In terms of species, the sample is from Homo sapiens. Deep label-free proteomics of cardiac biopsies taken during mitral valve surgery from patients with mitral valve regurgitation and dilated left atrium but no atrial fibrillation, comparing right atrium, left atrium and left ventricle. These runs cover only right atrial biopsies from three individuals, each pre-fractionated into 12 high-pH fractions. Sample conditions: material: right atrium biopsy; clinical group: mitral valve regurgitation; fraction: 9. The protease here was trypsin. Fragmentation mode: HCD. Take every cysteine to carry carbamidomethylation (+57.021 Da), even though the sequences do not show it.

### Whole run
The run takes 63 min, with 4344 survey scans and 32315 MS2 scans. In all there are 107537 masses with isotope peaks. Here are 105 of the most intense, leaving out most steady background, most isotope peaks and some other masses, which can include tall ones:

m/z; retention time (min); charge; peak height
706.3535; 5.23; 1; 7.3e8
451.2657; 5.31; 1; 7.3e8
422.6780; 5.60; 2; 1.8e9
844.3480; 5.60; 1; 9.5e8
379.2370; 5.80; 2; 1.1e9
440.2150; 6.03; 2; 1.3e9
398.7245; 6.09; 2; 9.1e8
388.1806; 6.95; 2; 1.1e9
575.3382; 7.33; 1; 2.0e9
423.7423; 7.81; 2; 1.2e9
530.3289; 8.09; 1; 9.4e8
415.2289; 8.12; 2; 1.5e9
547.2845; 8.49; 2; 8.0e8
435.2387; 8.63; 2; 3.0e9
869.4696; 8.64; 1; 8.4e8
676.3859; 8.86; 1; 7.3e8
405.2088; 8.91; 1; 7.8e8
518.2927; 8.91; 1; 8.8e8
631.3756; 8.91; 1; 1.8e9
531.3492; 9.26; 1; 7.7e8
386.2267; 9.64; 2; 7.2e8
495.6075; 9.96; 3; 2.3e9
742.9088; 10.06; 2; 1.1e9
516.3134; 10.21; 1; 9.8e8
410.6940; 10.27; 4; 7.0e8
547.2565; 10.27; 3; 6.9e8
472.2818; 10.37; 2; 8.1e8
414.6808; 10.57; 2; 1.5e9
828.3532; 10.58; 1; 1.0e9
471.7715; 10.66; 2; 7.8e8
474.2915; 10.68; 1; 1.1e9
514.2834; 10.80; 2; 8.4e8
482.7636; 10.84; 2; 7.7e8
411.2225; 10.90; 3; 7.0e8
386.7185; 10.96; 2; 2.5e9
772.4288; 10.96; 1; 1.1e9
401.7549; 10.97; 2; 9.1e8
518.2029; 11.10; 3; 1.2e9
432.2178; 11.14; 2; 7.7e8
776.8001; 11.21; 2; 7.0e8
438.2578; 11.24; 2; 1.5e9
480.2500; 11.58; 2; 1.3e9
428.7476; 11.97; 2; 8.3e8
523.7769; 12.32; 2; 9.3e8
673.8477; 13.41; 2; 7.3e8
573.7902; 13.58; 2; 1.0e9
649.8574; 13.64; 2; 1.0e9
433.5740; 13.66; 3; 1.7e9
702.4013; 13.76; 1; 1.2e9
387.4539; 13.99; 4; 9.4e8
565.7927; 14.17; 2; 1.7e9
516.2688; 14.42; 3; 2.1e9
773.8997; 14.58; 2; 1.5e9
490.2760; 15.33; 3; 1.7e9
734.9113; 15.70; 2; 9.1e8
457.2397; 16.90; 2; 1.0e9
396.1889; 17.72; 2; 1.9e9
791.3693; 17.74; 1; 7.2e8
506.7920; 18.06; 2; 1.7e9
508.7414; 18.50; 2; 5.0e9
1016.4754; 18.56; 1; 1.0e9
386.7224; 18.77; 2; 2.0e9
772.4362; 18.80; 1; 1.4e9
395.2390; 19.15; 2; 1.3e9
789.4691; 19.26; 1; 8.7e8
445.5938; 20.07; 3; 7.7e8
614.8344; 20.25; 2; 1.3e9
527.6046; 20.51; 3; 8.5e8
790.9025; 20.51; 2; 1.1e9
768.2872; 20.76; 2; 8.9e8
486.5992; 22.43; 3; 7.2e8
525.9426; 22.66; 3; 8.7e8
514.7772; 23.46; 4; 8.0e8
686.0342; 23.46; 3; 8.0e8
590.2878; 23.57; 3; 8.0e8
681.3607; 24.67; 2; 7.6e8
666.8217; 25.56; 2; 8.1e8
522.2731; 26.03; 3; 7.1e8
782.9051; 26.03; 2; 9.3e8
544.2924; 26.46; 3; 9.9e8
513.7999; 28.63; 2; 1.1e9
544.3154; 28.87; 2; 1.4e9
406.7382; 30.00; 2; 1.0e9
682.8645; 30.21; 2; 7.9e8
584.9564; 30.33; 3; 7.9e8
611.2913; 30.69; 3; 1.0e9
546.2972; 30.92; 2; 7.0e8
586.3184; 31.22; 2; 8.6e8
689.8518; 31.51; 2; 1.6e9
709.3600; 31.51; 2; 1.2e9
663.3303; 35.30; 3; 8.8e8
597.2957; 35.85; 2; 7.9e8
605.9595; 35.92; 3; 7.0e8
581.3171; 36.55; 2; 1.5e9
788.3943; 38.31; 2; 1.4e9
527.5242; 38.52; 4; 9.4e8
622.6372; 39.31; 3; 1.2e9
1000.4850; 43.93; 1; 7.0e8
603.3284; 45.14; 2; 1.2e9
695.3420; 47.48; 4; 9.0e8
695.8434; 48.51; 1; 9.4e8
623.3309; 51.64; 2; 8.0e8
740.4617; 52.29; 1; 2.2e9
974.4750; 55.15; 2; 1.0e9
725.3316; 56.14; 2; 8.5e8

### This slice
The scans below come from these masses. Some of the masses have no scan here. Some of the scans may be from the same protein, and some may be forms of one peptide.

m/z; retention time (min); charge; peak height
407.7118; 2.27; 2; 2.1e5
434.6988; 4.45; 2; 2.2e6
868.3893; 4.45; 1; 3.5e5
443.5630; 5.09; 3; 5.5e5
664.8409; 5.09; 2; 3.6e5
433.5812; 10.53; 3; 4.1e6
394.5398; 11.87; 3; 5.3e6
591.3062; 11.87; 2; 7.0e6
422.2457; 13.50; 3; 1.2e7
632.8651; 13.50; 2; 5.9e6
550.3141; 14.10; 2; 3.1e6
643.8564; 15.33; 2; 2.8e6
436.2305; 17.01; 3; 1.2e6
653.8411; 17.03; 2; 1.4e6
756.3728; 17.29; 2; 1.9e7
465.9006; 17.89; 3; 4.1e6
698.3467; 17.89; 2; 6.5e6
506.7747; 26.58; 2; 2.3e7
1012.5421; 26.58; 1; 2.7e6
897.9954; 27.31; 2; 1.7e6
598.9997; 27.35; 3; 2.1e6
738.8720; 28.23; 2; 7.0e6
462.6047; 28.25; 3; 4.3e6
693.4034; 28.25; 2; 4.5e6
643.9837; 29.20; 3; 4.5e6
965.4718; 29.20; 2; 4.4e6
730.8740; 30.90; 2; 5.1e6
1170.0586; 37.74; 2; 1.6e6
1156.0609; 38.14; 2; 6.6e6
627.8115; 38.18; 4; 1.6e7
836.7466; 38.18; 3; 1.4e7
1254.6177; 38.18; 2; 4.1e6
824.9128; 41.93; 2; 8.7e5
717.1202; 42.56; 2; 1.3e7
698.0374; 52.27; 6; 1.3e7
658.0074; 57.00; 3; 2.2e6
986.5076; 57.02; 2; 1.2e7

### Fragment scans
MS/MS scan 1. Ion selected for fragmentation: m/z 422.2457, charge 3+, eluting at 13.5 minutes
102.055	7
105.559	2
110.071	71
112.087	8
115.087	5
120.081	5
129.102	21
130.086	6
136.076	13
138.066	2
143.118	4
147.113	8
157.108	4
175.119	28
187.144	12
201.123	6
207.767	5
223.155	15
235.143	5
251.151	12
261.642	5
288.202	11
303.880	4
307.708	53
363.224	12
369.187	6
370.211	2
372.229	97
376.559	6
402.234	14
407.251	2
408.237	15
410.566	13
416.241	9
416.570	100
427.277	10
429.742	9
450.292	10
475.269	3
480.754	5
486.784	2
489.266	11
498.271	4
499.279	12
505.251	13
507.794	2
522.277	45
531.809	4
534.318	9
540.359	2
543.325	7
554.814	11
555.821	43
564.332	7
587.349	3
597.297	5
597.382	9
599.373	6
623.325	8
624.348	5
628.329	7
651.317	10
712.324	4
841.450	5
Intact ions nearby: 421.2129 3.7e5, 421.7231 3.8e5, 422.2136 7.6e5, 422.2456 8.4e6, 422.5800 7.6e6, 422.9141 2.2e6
Candidate: HLRDEGLRLR
Confidence: 99%
From: Vesicle-associated membrane protein-associated protein A (VAPA, Q9P0L0)
Assigned peaks:
416.570	prec-NH3+++
372.229	y6++
110.071	Imm-H
307.708	y5++
522.277	b4+
555.821	y9-NH3++
175.119	y1+
223.155	a2+
505.251	b4-NH3+
363.224	y6-H2O++
499.279	y8-NH3++
251.151	b2+
489.266	b8++
288.202	y2+
427.277	y3-NH3+
651.317	b5+
597.382	y5-NH3+
416.241	prec-H2O+++
429.742	y7++
623.325	a5+
112.087	Imm-R-NH3
102.055	Imm-E
564.332	y9++
376.559	y9+++
261.642	b4++
841.450	y7-NH3+
480.754	b8-NH3++
157.108	y1-H2O+
507.794	y8++
407.251	b3+
540.359	y4-NH3+

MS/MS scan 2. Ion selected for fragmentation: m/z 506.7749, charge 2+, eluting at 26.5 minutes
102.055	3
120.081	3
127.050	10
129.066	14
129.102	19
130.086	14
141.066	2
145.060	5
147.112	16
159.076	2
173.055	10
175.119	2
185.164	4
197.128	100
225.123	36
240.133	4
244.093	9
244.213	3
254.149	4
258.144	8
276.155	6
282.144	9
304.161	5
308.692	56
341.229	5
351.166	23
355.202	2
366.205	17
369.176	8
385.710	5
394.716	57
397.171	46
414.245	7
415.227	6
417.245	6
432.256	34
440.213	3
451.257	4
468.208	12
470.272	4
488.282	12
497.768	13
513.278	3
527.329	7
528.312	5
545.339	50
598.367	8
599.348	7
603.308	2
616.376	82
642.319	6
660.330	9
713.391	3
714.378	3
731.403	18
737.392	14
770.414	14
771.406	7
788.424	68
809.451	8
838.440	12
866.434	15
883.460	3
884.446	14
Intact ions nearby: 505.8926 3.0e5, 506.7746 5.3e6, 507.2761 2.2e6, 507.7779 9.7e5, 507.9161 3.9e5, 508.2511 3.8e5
Candidate: [Gln->pyro-Glu]-QIGDALREK
Confidence: 99%
From: Alpha-aminoadipic semialdehyde dehydrogenase (ALDH7A1, P49419)
Assigned peaks:
197.128	a2+
616.376	y5+
788.424	y7+
394.716	y7++
308.692	y5++
545.339	y4+
397.171	b4+
225.123	b2+
432.256	y3+
129.102	y1-H2O+
731.403	y6+
366.205	y6++
147.112	y1+
866.434	b8+
737.392	b7+
130.086	y1-NH3+
770.414	y7-H2O+
497.768	prec-H2O++
838.440	a8+
468.208	b5+
173.055	int GD
282.144	b3+
244.093	int GDA
369.176	a4+
598.367	y5-H2O+
258.144	y2-H2O+
527.329	y4-H2O+
414.245	y3-H2O+
599.348	y5-NH3+
276.155	y2+
415.227	y3-NH3+
528.312	y4-NH3+
385.710	y7-H2O++
341.229	int ALR
145.060	int GD-CO
470.272	int ALRE
451.257	y8++
254.149	a3+
102.055	Imm-E
713.391	y6-H2O+
714.378	y6-NH3+
440.213	a5+

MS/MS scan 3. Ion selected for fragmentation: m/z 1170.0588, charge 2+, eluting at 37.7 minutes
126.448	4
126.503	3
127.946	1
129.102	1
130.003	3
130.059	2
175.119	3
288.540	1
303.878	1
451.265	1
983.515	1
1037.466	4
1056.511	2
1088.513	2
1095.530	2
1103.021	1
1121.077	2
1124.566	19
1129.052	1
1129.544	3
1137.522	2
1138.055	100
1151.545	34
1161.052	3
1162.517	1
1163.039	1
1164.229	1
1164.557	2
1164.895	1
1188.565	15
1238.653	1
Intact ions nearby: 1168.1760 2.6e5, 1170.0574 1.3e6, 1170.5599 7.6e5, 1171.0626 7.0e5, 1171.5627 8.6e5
Candidate: IREGM[Oxidation]AALQSDPW[Dioxidation]QQELYR
Confidence: 35%
Alternatives: something unlisted 65%
From: Very long-chain specific acyl-CoA dehydrogenase, mitochondrial (ACADVL, P49748), if the peptide is right
Assigned peaks:
1138.055	prec-CH4SO++
1151.545	y8+
1124.566	b11-CH4SO+
1188.565	b11+
1037.466	y7-NH3+
1161.052	prec-H2O++
175.119	y1+
1056.511	b10-NH3+
451.265	y3+

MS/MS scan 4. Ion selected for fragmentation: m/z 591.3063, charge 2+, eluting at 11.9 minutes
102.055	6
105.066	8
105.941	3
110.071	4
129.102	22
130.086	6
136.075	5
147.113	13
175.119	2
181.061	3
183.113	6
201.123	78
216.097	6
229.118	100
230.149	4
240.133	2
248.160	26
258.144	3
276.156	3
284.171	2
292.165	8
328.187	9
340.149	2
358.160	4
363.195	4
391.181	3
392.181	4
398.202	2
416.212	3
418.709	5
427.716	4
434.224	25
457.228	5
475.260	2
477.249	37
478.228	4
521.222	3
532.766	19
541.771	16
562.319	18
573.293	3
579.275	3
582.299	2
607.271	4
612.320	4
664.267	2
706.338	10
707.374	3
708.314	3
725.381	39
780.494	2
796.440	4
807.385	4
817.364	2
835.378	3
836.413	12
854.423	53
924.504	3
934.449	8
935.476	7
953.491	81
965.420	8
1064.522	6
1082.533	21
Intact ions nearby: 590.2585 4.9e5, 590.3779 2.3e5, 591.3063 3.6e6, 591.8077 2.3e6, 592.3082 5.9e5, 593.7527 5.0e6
Candidate: VEKYEEKEK
Confidence: 90%
From: Bridging integrator 3 (BIN3, Q9NQY0)
Assigned peaks:
229.118	b2+
953.491	y7+
201.123	a2+
477.249	y7++
129.102	y1-H2O+
1082.533	y8+
532.766	y8-H2O++
541.771	y8++
147.113	y1+
292.165	int KY
935.476	y7-H2O+
1064.522	y8-H2O+
102.055	Imm-E
130.086	y1-NH3+
136.075	Imm-Y
807.385	y6-H2O+
276.156	y2+
258.144	y2-H2O+
582.299	prec-H2O++

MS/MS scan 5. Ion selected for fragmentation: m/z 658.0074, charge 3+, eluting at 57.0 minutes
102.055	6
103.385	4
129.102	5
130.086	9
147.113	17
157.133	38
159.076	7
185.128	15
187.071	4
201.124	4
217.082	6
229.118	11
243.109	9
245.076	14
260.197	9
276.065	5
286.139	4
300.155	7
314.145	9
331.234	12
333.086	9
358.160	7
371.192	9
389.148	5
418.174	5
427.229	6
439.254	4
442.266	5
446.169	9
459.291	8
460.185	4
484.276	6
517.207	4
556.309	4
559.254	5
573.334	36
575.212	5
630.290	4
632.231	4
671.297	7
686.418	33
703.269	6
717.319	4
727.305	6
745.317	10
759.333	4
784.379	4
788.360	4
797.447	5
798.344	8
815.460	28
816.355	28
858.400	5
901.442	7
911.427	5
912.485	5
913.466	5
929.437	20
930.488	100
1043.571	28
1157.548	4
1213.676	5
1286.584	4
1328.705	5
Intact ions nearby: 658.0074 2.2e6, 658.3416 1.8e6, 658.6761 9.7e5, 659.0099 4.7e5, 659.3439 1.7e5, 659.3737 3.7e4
Candidate: ALN[Deamidated]ALCDGLIDELNQALK
Confidence: 99%
From: Enoyl-CoA hydratase, mitochondrial (ECHS1, P30084)
Assigned peaks:
930.488	y8+
157.133	a2+
573.334	y5+
686.418	y6+
1043.571	y9+
815.460	y7+
816.355	b8+
929.437	b9+
147.113	y1+
185.128	b2+
245.076	int DE
331.234	y3+
229.118	int LN[Deamidated]
243.109	int NQ
333.086	int CDG
260.197	y2+
314.145	int NQA
130.086	y1-NH3+
446.169	int LCDG
371.192	b4+
459.291	y4+
798.344	b8-H2O+
901.442	a9+
300.155	b3+
358.160	int IDE
159.076	int N[Deamidated]A-CO
217.082	int DE-CO
427.229	int LNQA
102.055	Imm-E
484.276	b5+
913.466	y8-NH3+
1328.705	y12+
911.427	b9-H2O+
912.485	y8-H2O+
1213.676	y11+
797.447	y7-H2O+
389.148	int LCD
276.065	int CD
442.266	y4-NH3+
129.102	y1-H2O+
556.309	y5-NH3+
759.333	b7+
460.185	int N[Deamidated]ALC
788.360	a8+
201.124	int LN[Deamidated]-CO
1157.548	b11+
286.139	int DGL
187.071	int N[Deamidated]A
1286.584	b12+

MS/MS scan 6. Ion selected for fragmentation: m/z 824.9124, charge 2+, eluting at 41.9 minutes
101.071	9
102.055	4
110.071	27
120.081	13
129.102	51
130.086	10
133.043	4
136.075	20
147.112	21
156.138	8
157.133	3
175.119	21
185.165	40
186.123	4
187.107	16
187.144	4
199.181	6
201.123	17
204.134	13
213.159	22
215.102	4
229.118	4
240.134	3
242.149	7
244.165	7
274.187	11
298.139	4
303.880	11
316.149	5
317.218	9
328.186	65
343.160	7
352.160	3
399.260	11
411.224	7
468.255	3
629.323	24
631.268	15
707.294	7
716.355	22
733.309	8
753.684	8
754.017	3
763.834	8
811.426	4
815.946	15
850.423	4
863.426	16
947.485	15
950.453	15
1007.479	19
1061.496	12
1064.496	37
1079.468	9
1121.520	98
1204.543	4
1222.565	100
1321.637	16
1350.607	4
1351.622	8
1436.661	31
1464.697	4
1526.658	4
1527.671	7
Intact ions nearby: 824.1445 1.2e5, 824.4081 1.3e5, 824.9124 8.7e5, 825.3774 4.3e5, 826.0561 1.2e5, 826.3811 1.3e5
Candidate: VIDVTGGGSFSPEEVR
Confidence: 99%
From: Phosphorylase b kinase gamma catalytic chain, skeletal muscle/heart isoform (PHKG1, Q16816)
Assigned peaks:
1222.565	y12+
1121.520	y11+
328.186	b3+
185.165	a2+
1064.496	y10+
1436.661	y14+
629.323	y5+
213.159	b2+
716.355	y6+
175.119	y1+
1007.479	y9+
201.123	int VT
1321.637	y13+
863.426	y7+
187.107	int DV-CO
950.453	y8+
120.081	Imm-F
274.187	y2+
316.149	int DVT
102.055	Imm-E
229.118	int ID
215.102	int DV
298.139	int DVT-H2O

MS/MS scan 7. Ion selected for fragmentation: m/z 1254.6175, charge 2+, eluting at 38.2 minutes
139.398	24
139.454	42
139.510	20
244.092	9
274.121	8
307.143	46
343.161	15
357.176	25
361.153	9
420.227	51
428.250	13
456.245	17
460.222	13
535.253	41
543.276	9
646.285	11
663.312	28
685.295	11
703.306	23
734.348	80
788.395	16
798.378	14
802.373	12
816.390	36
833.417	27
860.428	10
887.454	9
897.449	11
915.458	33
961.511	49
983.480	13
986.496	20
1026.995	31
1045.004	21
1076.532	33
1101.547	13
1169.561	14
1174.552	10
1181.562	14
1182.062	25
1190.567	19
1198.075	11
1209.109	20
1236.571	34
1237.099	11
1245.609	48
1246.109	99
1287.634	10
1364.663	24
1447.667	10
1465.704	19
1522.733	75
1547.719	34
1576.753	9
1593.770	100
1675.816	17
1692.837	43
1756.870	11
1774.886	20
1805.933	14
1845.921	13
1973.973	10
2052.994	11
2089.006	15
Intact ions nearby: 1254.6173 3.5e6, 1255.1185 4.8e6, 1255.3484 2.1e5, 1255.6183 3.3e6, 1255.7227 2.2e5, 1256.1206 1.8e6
Candidate: LGGEVSCLVAGTKCDKVAQDLCK
Confidence: 99%
From: Electron transfer flavoprotein subunit alpha, mitochondrial (ETFA, P13804)
Assigned peaks:
1593.770	y14+
1246.109	prec-NH3++
734.348	y6+
1522.733	y13+
420.227	y3+
961.511	y8+
1245.609	prec-H2O++
307.143	y2+
1692.837	y15+
535.253	y4+
816.390	b8+
1547.719	b15+
1236.571	y10+
1076.532	y9+
915.458	b9+
1026.995	y18++
663.312	y5+
833.417	y7+
357.176	b4+
1182.062	b22++ iso1
1364.663	y11+
703.306	b7+
1045.004	b20++
1774.886	b17+
986.496	b10+
1465.704	y12+
1675.816	b16+
456.245	b5+
788.395	a8+
2089.006	b20+
343.161	int GGEV
1805.933	y16+
1181.562	b22++
798.378	b8-H2O+
1169.561	y21++
983.480	y17++
428.250	a5+
460.222	int VSCL
1101.547	b21++
1845.921	b18+
1756.870	b17-H2O+
646.285	y5-NH3+
2052.994	y18+
1198.075	y22++
685.295	b7-H2O+
897.449	b9-H2O+
1973.973	b19+
244.092	int QD
543.276	b6+
1576.753	y14-NH3+
361.153	int SCL
274.121	int CL

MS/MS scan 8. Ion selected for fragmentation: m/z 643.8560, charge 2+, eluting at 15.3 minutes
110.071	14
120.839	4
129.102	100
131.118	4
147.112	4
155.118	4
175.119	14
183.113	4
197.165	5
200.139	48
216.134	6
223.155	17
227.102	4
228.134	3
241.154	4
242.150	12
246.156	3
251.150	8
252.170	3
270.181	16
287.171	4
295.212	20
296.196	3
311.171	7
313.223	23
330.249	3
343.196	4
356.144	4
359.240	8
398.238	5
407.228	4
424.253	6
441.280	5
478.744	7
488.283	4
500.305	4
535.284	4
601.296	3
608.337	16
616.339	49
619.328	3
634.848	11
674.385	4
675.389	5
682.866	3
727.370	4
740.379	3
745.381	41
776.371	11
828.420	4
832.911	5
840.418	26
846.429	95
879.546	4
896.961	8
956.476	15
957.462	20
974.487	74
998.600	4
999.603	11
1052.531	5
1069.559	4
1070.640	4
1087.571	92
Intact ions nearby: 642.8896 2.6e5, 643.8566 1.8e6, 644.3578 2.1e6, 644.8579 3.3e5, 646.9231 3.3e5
Candidate: no reliable match

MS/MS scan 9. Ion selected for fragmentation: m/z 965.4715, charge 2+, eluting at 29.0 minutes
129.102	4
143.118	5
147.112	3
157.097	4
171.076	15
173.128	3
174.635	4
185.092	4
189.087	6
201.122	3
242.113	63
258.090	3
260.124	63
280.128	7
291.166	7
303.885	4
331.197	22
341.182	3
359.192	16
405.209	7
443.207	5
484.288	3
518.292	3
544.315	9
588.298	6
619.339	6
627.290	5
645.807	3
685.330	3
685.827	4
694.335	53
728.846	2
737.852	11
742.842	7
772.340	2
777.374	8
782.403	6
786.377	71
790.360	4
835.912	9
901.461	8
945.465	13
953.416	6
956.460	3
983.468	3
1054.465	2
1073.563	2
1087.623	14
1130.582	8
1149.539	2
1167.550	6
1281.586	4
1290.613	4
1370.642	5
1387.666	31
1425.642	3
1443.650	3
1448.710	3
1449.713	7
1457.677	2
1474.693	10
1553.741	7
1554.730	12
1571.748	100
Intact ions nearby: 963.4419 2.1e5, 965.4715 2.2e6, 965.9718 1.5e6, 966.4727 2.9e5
Candidate: TSAVPSPCGKYYTLNGSK
Confidence: 99%
From: Very long-chain specific acyl-CoA dehydrogenase, mitochondrial (ACADVL, P49748)
Assigned peaks:
1571.748	y14+
786.377	y14++
260.124	b3+
242.113	b3-H2O+
694.335	y12++
1387.666	y12+
331.197	a4+
359.192	b4+
171.076	b2-H2O+
945.465	y8+
1554.730	y14-NH3+
737.852	y13++
1474.693	y13+
835.912	y15++
777.374	y14-H2O++
1130.582	y10+
1553.741	y14-H2O+
291.166	y3+
405.209	y4+
782.403	y7+
619.339	y6+
189.087	b2+
1370.642	y12-NH3+
443.207	int PCGK
627.290	int PSPCGK
685.827	y12-NH3++
129.102	y1-H2O+
1290.613	y11+
157.097	int PS-CO
185.092	int PS
147.112	y1+
341.182	b4-H2O+
645.807	y11++
518.292	y5+
685.330	y12-H2O++
956.460	prec-H2O++
258.090	int PC
1073.563	y9+
728.846	y13-H2O++
1457.677	y13-NH3+

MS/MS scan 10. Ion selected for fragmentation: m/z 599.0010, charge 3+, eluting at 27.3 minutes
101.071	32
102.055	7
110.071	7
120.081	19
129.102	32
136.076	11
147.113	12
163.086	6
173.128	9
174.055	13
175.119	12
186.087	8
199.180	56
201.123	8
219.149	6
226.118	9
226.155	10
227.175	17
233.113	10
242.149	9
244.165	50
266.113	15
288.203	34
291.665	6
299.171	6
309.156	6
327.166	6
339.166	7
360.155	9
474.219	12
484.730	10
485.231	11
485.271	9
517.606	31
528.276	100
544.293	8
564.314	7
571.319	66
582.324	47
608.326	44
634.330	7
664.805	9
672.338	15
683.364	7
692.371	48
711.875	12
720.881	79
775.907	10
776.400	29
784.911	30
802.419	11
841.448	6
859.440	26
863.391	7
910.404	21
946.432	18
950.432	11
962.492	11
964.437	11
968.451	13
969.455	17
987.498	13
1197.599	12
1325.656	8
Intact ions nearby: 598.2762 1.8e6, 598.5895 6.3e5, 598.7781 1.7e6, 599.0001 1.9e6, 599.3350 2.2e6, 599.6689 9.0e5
Candidate: LLQGPAPRPPGEPPGSPK
Confidence: 99%
From: PGC-1 and ERR-induced regulator in muscle protein 1 (PERM1, Q5SV97)
Assigned peaks:
720.881	y15++
199.180	a2+
244.165	y2+
692.371	y14++
582.324	y6+
608.326	y12++
129.102	y1-H2O+
101.071	Imm-Q
784.911	y16++
776.400	y16-NH3++
227.175	b2+
711.875	y15-H2O++
147.113	y1+
962.492	y10+
775.907	y16-H2O++
226.155	y2-H2O+
485.271	y5+
226.118	int GPA
564.314	y6-H2O+
683.364	y14-H2O++
634.330	int PRPPGE
102.055	Imm-E
339.166	int PPGS
841.448	y17++
291.665	y6++
299.171	int LQG

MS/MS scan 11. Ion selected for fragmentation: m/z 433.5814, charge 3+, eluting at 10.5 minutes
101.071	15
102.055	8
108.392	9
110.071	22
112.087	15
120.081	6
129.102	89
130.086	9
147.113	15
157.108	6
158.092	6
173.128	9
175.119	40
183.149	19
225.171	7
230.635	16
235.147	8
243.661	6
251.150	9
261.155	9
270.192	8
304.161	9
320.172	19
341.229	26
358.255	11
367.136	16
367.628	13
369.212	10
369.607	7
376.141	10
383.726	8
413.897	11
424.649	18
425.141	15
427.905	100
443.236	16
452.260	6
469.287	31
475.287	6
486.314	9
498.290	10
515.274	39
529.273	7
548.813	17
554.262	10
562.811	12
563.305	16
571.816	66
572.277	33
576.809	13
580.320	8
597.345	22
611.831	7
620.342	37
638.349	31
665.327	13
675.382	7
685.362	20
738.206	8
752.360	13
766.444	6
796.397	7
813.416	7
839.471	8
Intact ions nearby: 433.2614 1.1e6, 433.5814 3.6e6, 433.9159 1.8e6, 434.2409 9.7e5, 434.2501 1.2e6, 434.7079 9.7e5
Candidate: RIAQQLERER
Confidence: 99%
From: Charged multivesicular body protein 6 (CHMP6, Q96FZ7)
Assigned peaks:
427.905	prec-NH3+++
571.816	y9++
175.119	y1+
515.274	y8++
572.277	y4-NH3+
469.287	b4+
341.229	b3+
597.345	b5+
685.362	y5-NH3+
320.172	y7+++
443.236	y3-NH3+
230.635	y3++
563.305	y9-NH3++
101.071	Imm-Q
112.087	Imm-R-NH3
562.811	b9++
498.290	b8++
304.161	y2+
839.471	b7+
580.320	b5-NH3+
270.192	b2+
102.055	Imm-E
235.147	b4++
813.416	y6-NH3+
157.108	y1-H2O+
452.260	b4-NH3+
158.092	y1-NH3+

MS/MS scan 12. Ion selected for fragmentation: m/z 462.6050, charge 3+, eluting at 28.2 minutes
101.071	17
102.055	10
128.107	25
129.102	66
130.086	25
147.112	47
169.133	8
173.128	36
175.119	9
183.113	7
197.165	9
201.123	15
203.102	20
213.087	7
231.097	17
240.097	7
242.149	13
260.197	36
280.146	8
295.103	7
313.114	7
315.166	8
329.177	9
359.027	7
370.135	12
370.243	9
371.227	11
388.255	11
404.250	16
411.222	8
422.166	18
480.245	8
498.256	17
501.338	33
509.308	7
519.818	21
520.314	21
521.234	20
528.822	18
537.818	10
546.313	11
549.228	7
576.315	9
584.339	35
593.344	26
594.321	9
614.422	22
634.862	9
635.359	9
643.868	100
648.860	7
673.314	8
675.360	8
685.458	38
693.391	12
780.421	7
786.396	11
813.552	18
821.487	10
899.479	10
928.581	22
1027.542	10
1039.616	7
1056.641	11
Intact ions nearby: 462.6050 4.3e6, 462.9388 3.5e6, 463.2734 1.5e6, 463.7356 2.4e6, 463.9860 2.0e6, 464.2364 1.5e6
Candidate: VTEQDKAILQLK
Confidence: 99%
From: Charged multivesicular body protein 6 (CHMP6, Q96FZ7)
Assigned peaks:
643.868	y11++
129.102	y1-H2O+
147.112	y1+
685.458	y6+
260.197	y2+
173.128	a2+
584.339	y10-H2O++
501.338	y4+
593.344	y10++
130.086	y1-NH3+
614.422	y5+
928.581	y8+
520.314	y9-NH3++
519.818	y9-H2O++
203.102	int TE-CO
528.822	y9++
813.552	y7+
101.071	Imm-Q
231.097	int TE
201.123	b2+
242.149	int LQ
388.255	y3+
1056.641	y9+
371.227	y3-NH3+
102.055	Imm-E
370.243	y3-H2O+
635.359	y11-NH3++
634.862	y11-H2O++
315.166	int DKA
213.087	int TE-H2O
1039.616	y9-NH3+
183.113	b2-H2O+

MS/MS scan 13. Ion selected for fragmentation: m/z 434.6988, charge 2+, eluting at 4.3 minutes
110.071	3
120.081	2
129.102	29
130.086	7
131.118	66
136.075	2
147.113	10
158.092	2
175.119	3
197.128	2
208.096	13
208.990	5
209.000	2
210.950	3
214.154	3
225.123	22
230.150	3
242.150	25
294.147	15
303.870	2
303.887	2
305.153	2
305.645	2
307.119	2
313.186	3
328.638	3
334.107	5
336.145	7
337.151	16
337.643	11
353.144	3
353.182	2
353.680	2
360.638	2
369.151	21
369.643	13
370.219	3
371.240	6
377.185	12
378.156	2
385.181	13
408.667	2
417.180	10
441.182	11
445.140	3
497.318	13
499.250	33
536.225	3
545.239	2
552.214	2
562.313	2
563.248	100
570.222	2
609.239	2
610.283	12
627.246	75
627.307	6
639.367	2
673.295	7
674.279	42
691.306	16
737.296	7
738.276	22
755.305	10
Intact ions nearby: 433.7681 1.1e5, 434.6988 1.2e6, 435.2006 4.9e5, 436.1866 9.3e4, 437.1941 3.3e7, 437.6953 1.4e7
Candidate: LQGEM[Oxidation]M[Oxidation]K
Confidence: 99%
From: Vesicle-associated membrane protein-associated protein A (VAPA, Q9P0L0)
Assigned peaks:
563.248	y5-CH4SO+
627.246	y5+
129.102	y1-H2O+
242.150	b2+
225.123	b2-NH3+
738.276	y6-NH3+
369.151	y6-H2O++
691.306	y6-CH4SO+
294.147	y2+
369.643	y6-NH3++
377.185	y3-CH4SO+
441.182	y3+
147.113	y1+
755.305	y6+
130.086	y1-NH3+
737.296	y6-H2O+
334.107	int GEM[Oxidation]
214.154	a2+
230.150	y2-CH4SO+
378.156	y6++
609.239	y5-H2O+
552.214	y4-H2O+
570.222	y4+

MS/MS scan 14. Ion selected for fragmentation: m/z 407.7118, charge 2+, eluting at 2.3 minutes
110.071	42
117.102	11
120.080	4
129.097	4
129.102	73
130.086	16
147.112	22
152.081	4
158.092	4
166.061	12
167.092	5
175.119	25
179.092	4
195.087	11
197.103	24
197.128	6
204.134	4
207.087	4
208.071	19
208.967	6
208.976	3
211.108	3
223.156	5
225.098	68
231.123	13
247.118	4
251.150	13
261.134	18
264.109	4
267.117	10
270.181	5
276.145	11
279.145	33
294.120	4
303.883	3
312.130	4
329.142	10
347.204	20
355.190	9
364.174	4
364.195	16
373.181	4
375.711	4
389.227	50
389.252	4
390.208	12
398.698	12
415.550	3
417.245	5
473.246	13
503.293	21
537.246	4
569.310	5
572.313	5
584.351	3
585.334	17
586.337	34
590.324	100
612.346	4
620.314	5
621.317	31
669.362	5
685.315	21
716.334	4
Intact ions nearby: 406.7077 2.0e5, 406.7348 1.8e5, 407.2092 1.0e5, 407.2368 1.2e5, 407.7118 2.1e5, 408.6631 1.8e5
Candidate: SHSLSGAR
Confidence: 90%
From: Transmembrane protein 184B (TMEM184B, Q9Y519)
Assigned peaks:
590.324	y6+
225.098	b2+
110.071	Imm-H
175.119	y1+
197.103	a2+
503.293	y5+
364.195	y7++
390.208	y4+
355.190	y7-H2O++
572.313	y6-H2O+
158.092	y1-NH3+
294.120	b3-H2O+
373.181	y4-NH3+
207.087	b2-H2O+
312.130	b3+

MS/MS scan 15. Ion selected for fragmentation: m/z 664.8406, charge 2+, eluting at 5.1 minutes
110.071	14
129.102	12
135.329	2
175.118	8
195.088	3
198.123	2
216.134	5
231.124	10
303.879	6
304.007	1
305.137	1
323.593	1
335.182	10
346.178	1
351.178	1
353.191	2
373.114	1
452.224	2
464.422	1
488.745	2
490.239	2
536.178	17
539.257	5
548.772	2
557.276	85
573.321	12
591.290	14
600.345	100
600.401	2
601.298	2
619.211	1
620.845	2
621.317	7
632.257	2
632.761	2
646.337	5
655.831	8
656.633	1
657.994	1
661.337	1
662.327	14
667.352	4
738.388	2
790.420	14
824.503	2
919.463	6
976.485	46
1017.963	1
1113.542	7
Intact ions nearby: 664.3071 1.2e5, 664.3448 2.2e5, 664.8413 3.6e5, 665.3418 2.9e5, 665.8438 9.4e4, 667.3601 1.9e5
Candidate: SKHGEKAPMTSR
Confidence: 99%
From: Nuclear autoantigen Sp-100 (SP100, P23497)
Assigned peaks:
557.276	y10++
976.485	y9+
110.071	Imm-H
591.290	y5+
790.420	y7+
662.327	y6+
335.182	b3-H2O+
655.831	prec-H2O++
175.118	y1+
1113.542	y10+
621.317	y11++
919.463	y8+
539.257	b5+
216.134	b2+
667.352	b6+
195.088	int HG
353.191	b3+
738.388	b7+
452.224	int KHGE
198.123	b2-H2O+
488.745	y9++

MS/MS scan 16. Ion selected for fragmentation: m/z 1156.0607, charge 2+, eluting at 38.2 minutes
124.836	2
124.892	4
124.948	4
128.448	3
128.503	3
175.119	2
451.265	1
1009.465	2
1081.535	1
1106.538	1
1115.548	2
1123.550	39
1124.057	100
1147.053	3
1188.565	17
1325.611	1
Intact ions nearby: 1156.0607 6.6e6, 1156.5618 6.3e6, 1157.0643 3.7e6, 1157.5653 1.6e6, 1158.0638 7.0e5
Candidate: IREGM[Oxidation]AALQSDPW[Trp->Kynurenin]QQELYR
Confidence: 35%
Alternatives: something unlisted 65%
From: Very long-chain specific acyl-CoA dehydrogenase, mitochondrial (ACADVL, P49748), if the peptide is right
Assigned peaks:
1124.057	prec-CH4SO++
1123.550	y8+
1188.565	b11+
1147.053	prec-H2O++
175.119	y1+
1009.465	y7-NH3+
451.265	y3+
1325.611	y10+

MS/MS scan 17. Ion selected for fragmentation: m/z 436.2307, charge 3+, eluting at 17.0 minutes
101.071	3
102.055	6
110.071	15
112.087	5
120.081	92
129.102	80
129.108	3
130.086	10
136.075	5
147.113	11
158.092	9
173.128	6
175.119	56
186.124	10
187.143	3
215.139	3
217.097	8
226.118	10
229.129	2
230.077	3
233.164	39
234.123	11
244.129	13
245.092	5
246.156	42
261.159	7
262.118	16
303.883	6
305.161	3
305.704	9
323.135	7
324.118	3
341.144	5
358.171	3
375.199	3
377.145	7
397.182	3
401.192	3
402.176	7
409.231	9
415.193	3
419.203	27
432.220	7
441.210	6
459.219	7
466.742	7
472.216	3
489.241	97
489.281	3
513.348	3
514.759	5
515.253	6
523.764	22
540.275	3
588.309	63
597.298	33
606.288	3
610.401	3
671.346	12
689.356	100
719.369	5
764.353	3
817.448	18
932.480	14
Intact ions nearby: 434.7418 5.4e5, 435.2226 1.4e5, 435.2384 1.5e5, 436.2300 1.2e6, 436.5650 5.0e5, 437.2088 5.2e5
Candidate: IFNDKTVGGEAR
Confidence: 99%
From: Methionine synthase (MTR, Q99707)
Assigned peaks:
689.356	y7+
489.241	y5+
120.081	Imm-F
588.309	y6+
175.119	y1+
246.156	y2+
233.164	a2+
597.298	y11++
523.764	y10++
817.448	y8+
262.118	int FN
932.480	b9+
244.129	int DK
671.346	y7-H2O+
234.123	int FN-CO
409.231	y8++
158.092	y1-NH3+
261.159	b2+
466.742	b9++
377.145	int FND
459.219	int NDKT
432.220	y4+
515.253	y10-NH3++
102.055	Imm-E
112.087	Imm-R-NH3
514.759	y10-H2O++
719.369	b6+
472.216	b4-H2O+
230.077	int ND
358.171	int NDK
415.193	y4-NH3+
375.199	b3+
229.129	y2-NH3+

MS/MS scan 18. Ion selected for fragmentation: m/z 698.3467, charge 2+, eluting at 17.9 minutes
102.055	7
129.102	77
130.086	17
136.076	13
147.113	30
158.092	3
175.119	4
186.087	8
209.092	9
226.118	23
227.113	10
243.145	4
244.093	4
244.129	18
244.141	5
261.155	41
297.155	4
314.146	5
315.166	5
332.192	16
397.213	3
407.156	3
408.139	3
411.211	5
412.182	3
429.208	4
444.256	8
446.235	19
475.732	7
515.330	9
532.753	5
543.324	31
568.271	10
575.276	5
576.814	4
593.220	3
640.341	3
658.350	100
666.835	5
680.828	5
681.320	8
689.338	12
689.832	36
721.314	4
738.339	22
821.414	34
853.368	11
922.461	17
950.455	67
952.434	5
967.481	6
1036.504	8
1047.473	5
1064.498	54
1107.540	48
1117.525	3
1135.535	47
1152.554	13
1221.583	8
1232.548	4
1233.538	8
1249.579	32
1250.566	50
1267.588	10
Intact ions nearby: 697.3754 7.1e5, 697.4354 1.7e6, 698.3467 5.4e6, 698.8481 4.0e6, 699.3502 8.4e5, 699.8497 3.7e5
Candidate: SRSLVDYENANK
Confidence: 99%
From: Sorting nexin-6 (SNX6, Q9UNH7)
Assigned peaks:
658.350	b6+
129.102	y1-H2O+
950.455	b8+
1064.498	b9+
1107.540	a10+
1135.535	b10+
261.155	y2+
689.832	prec-NH3++
821.414	b7+
1249.579	b11+
543.324	b5+
147.113	y1+
738.339	y6+
446.235	y4+
244.129	y2-NH3+
130.086	y1-NH3+
922.461	a8+
332.192	y3+
136.076	Imm-Y
1152.554	y10+
689.338	prec-H2O++
853.368	y7+
568.271	b10++
227.113	b2-NH3+
515.330	a5+
186.087	int NA
444.256	b4+
1036.504	a9+
1221.583	a11+
475.732	b8++
102.055	Imm-E
952.434	y8+
532.753	b9++
575.276	y5+
244.141	b2+
1047.473	b9-NH3+
411.211	b7++
314.146	b3-NH3+
315.166	y3-NH3+
1232.548	b11-NH3+
243.145	y2-H2O+
429.208	y4-NH3+
244.093	int EN
721.314	y6-NH3+
640.341	b6-H2O+
158.092	int NA-CO
407.156	int YEN
408.139	int DYE
1117.525	b10-H2O+

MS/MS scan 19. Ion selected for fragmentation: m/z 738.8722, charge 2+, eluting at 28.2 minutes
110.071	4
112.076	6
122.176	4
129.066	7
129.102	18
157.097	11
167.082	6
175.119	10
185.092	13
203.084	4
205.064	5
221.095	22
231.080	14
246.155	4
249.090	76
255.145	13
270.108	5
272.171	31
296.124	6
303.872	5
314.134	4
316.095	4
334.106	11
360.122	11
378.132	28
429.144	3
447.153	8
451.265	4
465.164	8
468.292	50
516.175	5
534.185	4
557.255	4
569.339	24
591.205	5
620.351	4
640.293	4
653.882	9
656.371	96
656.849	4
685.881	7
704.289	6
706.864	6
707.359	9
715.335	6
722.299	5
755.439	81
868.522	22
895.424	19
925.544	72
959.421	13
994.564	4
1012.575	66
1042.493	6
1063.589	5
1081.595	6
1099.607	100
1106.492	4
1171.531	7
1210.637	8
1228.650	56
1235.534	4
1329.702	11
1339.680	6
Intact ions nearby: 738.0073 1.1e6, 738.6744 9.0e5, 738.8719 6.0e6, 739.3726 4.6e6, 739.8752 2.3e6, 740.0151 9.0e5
Candidate: M[Oxidation]TESSGLVSTPVPR
Confidence: 99%
From: PGC-1 and ERR-induced regulator in muscle protein 1 (PERM1, Q5SV97)
Assigned peaks:
1099.607	y11+
656.371	y6+
755.439	y7+
249.090	b2+
925.544	y9+
1012.575	y10+
1228.650	y12+
468.292	y4+
272.171	y2+
378.132	b3+
569.339	y5+
868.522	y8+
221.095	a2+
231.080	b2-H2O+
185.092	b2-CH4SO+
255.145	y2-NH3+
1329.702	y13+
360.122	b3-H2O+
175.119	y1+
1210.637	y12-H2O+
447.153	b4-H2O+
465.164	b4+
704.289	b7-H2O+
1081.595	y11-H2O+
591.205	b6-H2O+
722.299	b7+
994.564	y10-H2O+
314.134	b3-CH4SO+
451.265	y4-NH3+
534.185	b5-H2O+
1106.492	b11+

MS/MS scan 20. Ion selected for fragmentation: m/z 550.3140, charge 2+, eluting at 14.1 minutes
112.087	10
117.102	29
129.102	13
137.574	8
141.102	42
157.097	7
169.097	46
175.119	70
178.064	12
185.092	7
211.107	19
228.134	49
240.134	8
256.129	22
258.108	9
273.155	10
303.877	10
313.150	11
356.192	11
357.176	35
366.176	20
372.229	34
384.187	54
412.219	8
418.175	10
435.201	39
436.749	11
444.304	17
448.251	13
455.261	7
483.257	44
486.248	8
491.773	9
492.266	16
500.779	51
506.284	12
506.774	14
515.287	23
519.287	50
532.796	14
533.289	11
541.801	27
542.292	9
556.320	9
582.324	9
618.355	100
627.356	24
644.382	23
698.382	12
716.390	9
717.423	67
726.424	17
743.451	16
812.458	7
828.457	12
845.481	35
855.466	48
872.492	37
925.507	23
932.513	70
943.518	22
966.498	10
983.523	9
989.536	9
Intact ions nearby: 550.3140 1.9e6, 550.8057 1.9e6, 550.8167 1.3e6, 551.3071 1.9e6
Candidate: VQEVAELRR
Confidence: 99%
From: CAP-Gly domain-containing linker protein 1 (CLIP1, P30622)
Assigned peaks:
175.119	y1+
500.779	y8++
228.134	b2+
855.466	y7-NH3+
872.492	y7+
357.176	b3+
372.229	y6++
541.801	prec-NH3++
627.356	y5-NH3+
925.507	b8+
644.382	y5+
211.107	b2-NH3+
726.424	y6-NH3+
444.304	y3+
743.451	y6+
492.266	y8-NH3++
436.749	y7++
112.087	Imm-R-NH3
491.773	y8-H2O++
556.320	y4-NH3+
983.523	y8-NH3+

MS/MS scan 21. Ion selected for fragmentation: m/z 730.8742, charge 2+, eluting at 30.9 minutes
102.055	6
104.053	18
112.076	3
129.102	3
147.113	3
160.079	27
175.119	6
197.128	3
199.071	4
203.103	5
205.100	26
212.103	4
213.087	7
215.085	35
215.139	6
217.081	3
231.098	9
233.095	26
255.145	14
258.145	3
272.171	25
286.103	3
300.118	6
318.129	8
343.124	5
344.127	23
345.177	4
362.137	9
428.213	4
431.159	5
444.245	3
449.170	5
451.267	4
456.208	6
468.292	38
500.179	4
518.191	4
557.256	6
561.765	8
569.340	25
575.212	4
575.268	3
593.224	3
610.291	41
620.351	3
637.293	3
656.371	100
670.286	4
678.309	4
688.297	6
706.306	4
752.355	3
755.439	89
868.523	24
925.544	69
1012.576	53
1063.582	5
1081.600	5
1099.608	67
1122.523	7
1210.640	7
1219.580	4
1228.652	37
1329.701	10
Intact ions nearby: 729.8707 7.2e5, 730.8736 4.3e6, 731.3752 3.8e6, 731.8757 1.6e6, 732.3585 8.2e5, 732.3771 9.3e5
Compared with scan 19, this peptide measures about 16.00 Da lighter. The peaks in common include that scan's y6+, y7+, y8+, y9+, y10+, y11+, y12+ and y13+. Moved by the same mass: that scan's b2+ to 233.095, b3+ to 362.137, b4+ to 449.170, b7+ to 706.306.
Candidate: MTESSGLVSTPVPR
Confidence: 99%
From: PGC-1 and ERR-induced regulator in muscle protein 1 (PERM1, Q5SV97)
Assigned peaks:
656.371	y6+
755.439	y7+
925.544	y9+
1099.608	y11+
1012.576	y10+
468.292	y4+
1228.652	y12+
215.085	b2-H2O+
205.100	a2+
233.095	b2+
272.171	y2+
569.340	y5+
868.523	y8+
344.127	b3-H2O+
104.053	Imm-M
255.145	y2-NH3+
1329.701	y13+
231.098	int TE
362.137	b3+
318.129	int TES
1210.640	y12-H2O+
213.087	int TE-H2O
175.119	y1+
102.055	Imm-E
300.118	int TES-H2O
688.297	b7-H2O+
203.103	int TE-CO
449.170	b4+
1081.600	y11-H2O+
431.159	b4-H2O+
575.212	b6-H2O+
678.309	a7+
199.071	int ES-H2O
706.306	b7+
451.267	y4-NH3+
518.191	b5-H2O+
345.177	int SSGL
258.145	int SGL
217.081	int ES
593.224	b6+
197.128	int PV

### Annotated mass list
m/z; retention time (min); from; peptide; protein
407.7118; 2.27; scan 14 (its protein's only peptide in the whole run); SHSLSGAR; TMEM184B (rests on one peptide)
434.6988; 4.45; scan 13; LQGEM[Oxidation]M[Oxidation]K; VAPA
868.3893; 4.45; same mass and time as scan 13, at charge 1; LQGEM[Oxidation]M[Oxidation]K; VAPA
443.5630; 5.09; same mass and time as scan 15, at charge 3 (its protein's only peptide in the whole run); SKHGEKAPMTSR; SP100 (rests on one peptide)
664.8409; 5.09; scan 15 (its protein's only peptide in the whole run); SKHGEKAPMTSR; SP100 (rests on one peptide)
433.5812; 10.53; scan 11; RIAQQLERER; CHMP6
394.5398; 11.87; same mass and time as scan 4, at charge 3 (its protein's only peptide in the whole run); VEKYEEKEK; BIN3 (rests on one peptide)
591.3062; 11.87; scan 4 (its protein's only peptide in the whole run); VEKYEEKEK; BIN3 (rests on one peptide)
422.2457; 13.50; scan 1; HLRDEGLRLR; VAPA
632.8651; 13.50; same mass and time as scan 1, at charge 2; HLRDEGLRLR; VAPA
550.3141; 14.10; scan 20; VQEVAELRR; CLIP1
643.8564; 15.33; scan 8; no label; -
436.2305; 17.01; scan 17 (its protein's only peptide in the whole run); IFNDKTVGGEAR; MTR (rests on one peptide)
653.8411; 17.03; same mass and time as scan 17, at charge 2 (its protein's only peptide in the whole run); IFNDKTVGGEAR; MTR (rests on one peptide)
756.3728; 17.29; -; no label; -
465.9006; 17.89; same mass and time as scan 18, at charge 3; SRSLVDYENANK; SNX6
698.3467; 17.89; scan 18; SRSLVDYENANK; SNX6
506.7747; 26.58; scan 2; [Gln->pyro-Glu]-QIGDALREK; ALDH7A1
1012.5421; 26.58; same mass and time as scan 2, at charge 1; [Gln->pyro-Glu]-QIGDALREK; ALDH7A1
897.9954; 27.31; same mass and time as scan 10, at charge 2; LLQGPAPRPPGEPPGSPK; PERM1
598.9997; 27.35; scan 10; LLQGPAPRPPGEPPGSPK; PERM1
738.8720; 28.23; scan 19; M[Oxidation]TESSGLVSTPVPR; PERM1
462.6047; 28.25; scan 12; VTEQDKAILQLK; CHMP6
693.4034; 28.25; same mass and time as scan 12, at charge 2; VTEQDKAILQLK; CHMP6
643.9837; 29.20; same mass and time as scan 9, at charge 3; TSAVPSPCGKYYTLNGSK; ACADVL
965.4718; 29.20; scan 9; TSAVPSPCGKYYTLNGSK; ACADVL
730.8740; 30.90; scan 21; MTESSGLVSTPVPR; PERM1
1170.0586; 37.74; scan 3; IREGM[Oxidation]AALQSDPW[Dioxidation]QQELYR (only a guess); ACADVL, if the peptide is right
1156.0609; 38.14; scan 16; IREGM[Oxidation]AALQSDPW[Trp->Kynurenin]QQELYR (only a guess); ACADVL, if the peptide is right
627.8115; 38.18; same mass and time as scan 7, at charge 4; LGGEVSCLVAGTKCDKVAQDLCK; ETFA
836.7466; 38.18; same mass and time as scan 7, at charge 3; LGGEVSCLVAGTKCDKVAQDLCK; ETFA
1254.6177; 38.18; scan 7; LGGEVSCLVAGTKCDKVAQDLCK; ETFA
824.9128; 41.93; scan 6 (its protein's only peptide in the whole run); VIDVTGGGSFSPEEVR; PHKG1 (rests on one peptide)
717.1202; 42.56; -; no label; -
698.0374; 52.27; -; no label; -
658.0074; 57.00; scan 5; ALN[Deamidated]ALCDGLIDELNQALK; ECHS1
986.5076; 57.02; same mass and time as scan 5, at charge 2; ALN[Deamidated]ALCDGLIDELNQALK; ECHS1

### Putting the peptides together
- Scans 1 and 13: 2 peptides of Vesicle-associated membrane protein-associated protein A (VAPA, Q9P0L0). These scans cover residues 182-188 and 195-204 of its 249 residues.
- Scans 10, 19 and 21: 2 peptides of PGC-1 and ERR-induced regulator in muscle protein 1 (PERM1, Q5SV97). These scans cover residues 141-158 and 438-451 of its 790 residues.
- Scans 11 and 12: 2 peptides of Charged multivesicular body protein 6 (CHMP6, Q96FZ7). These scans cover residues 13-24 and 36-45 of its 201 residues.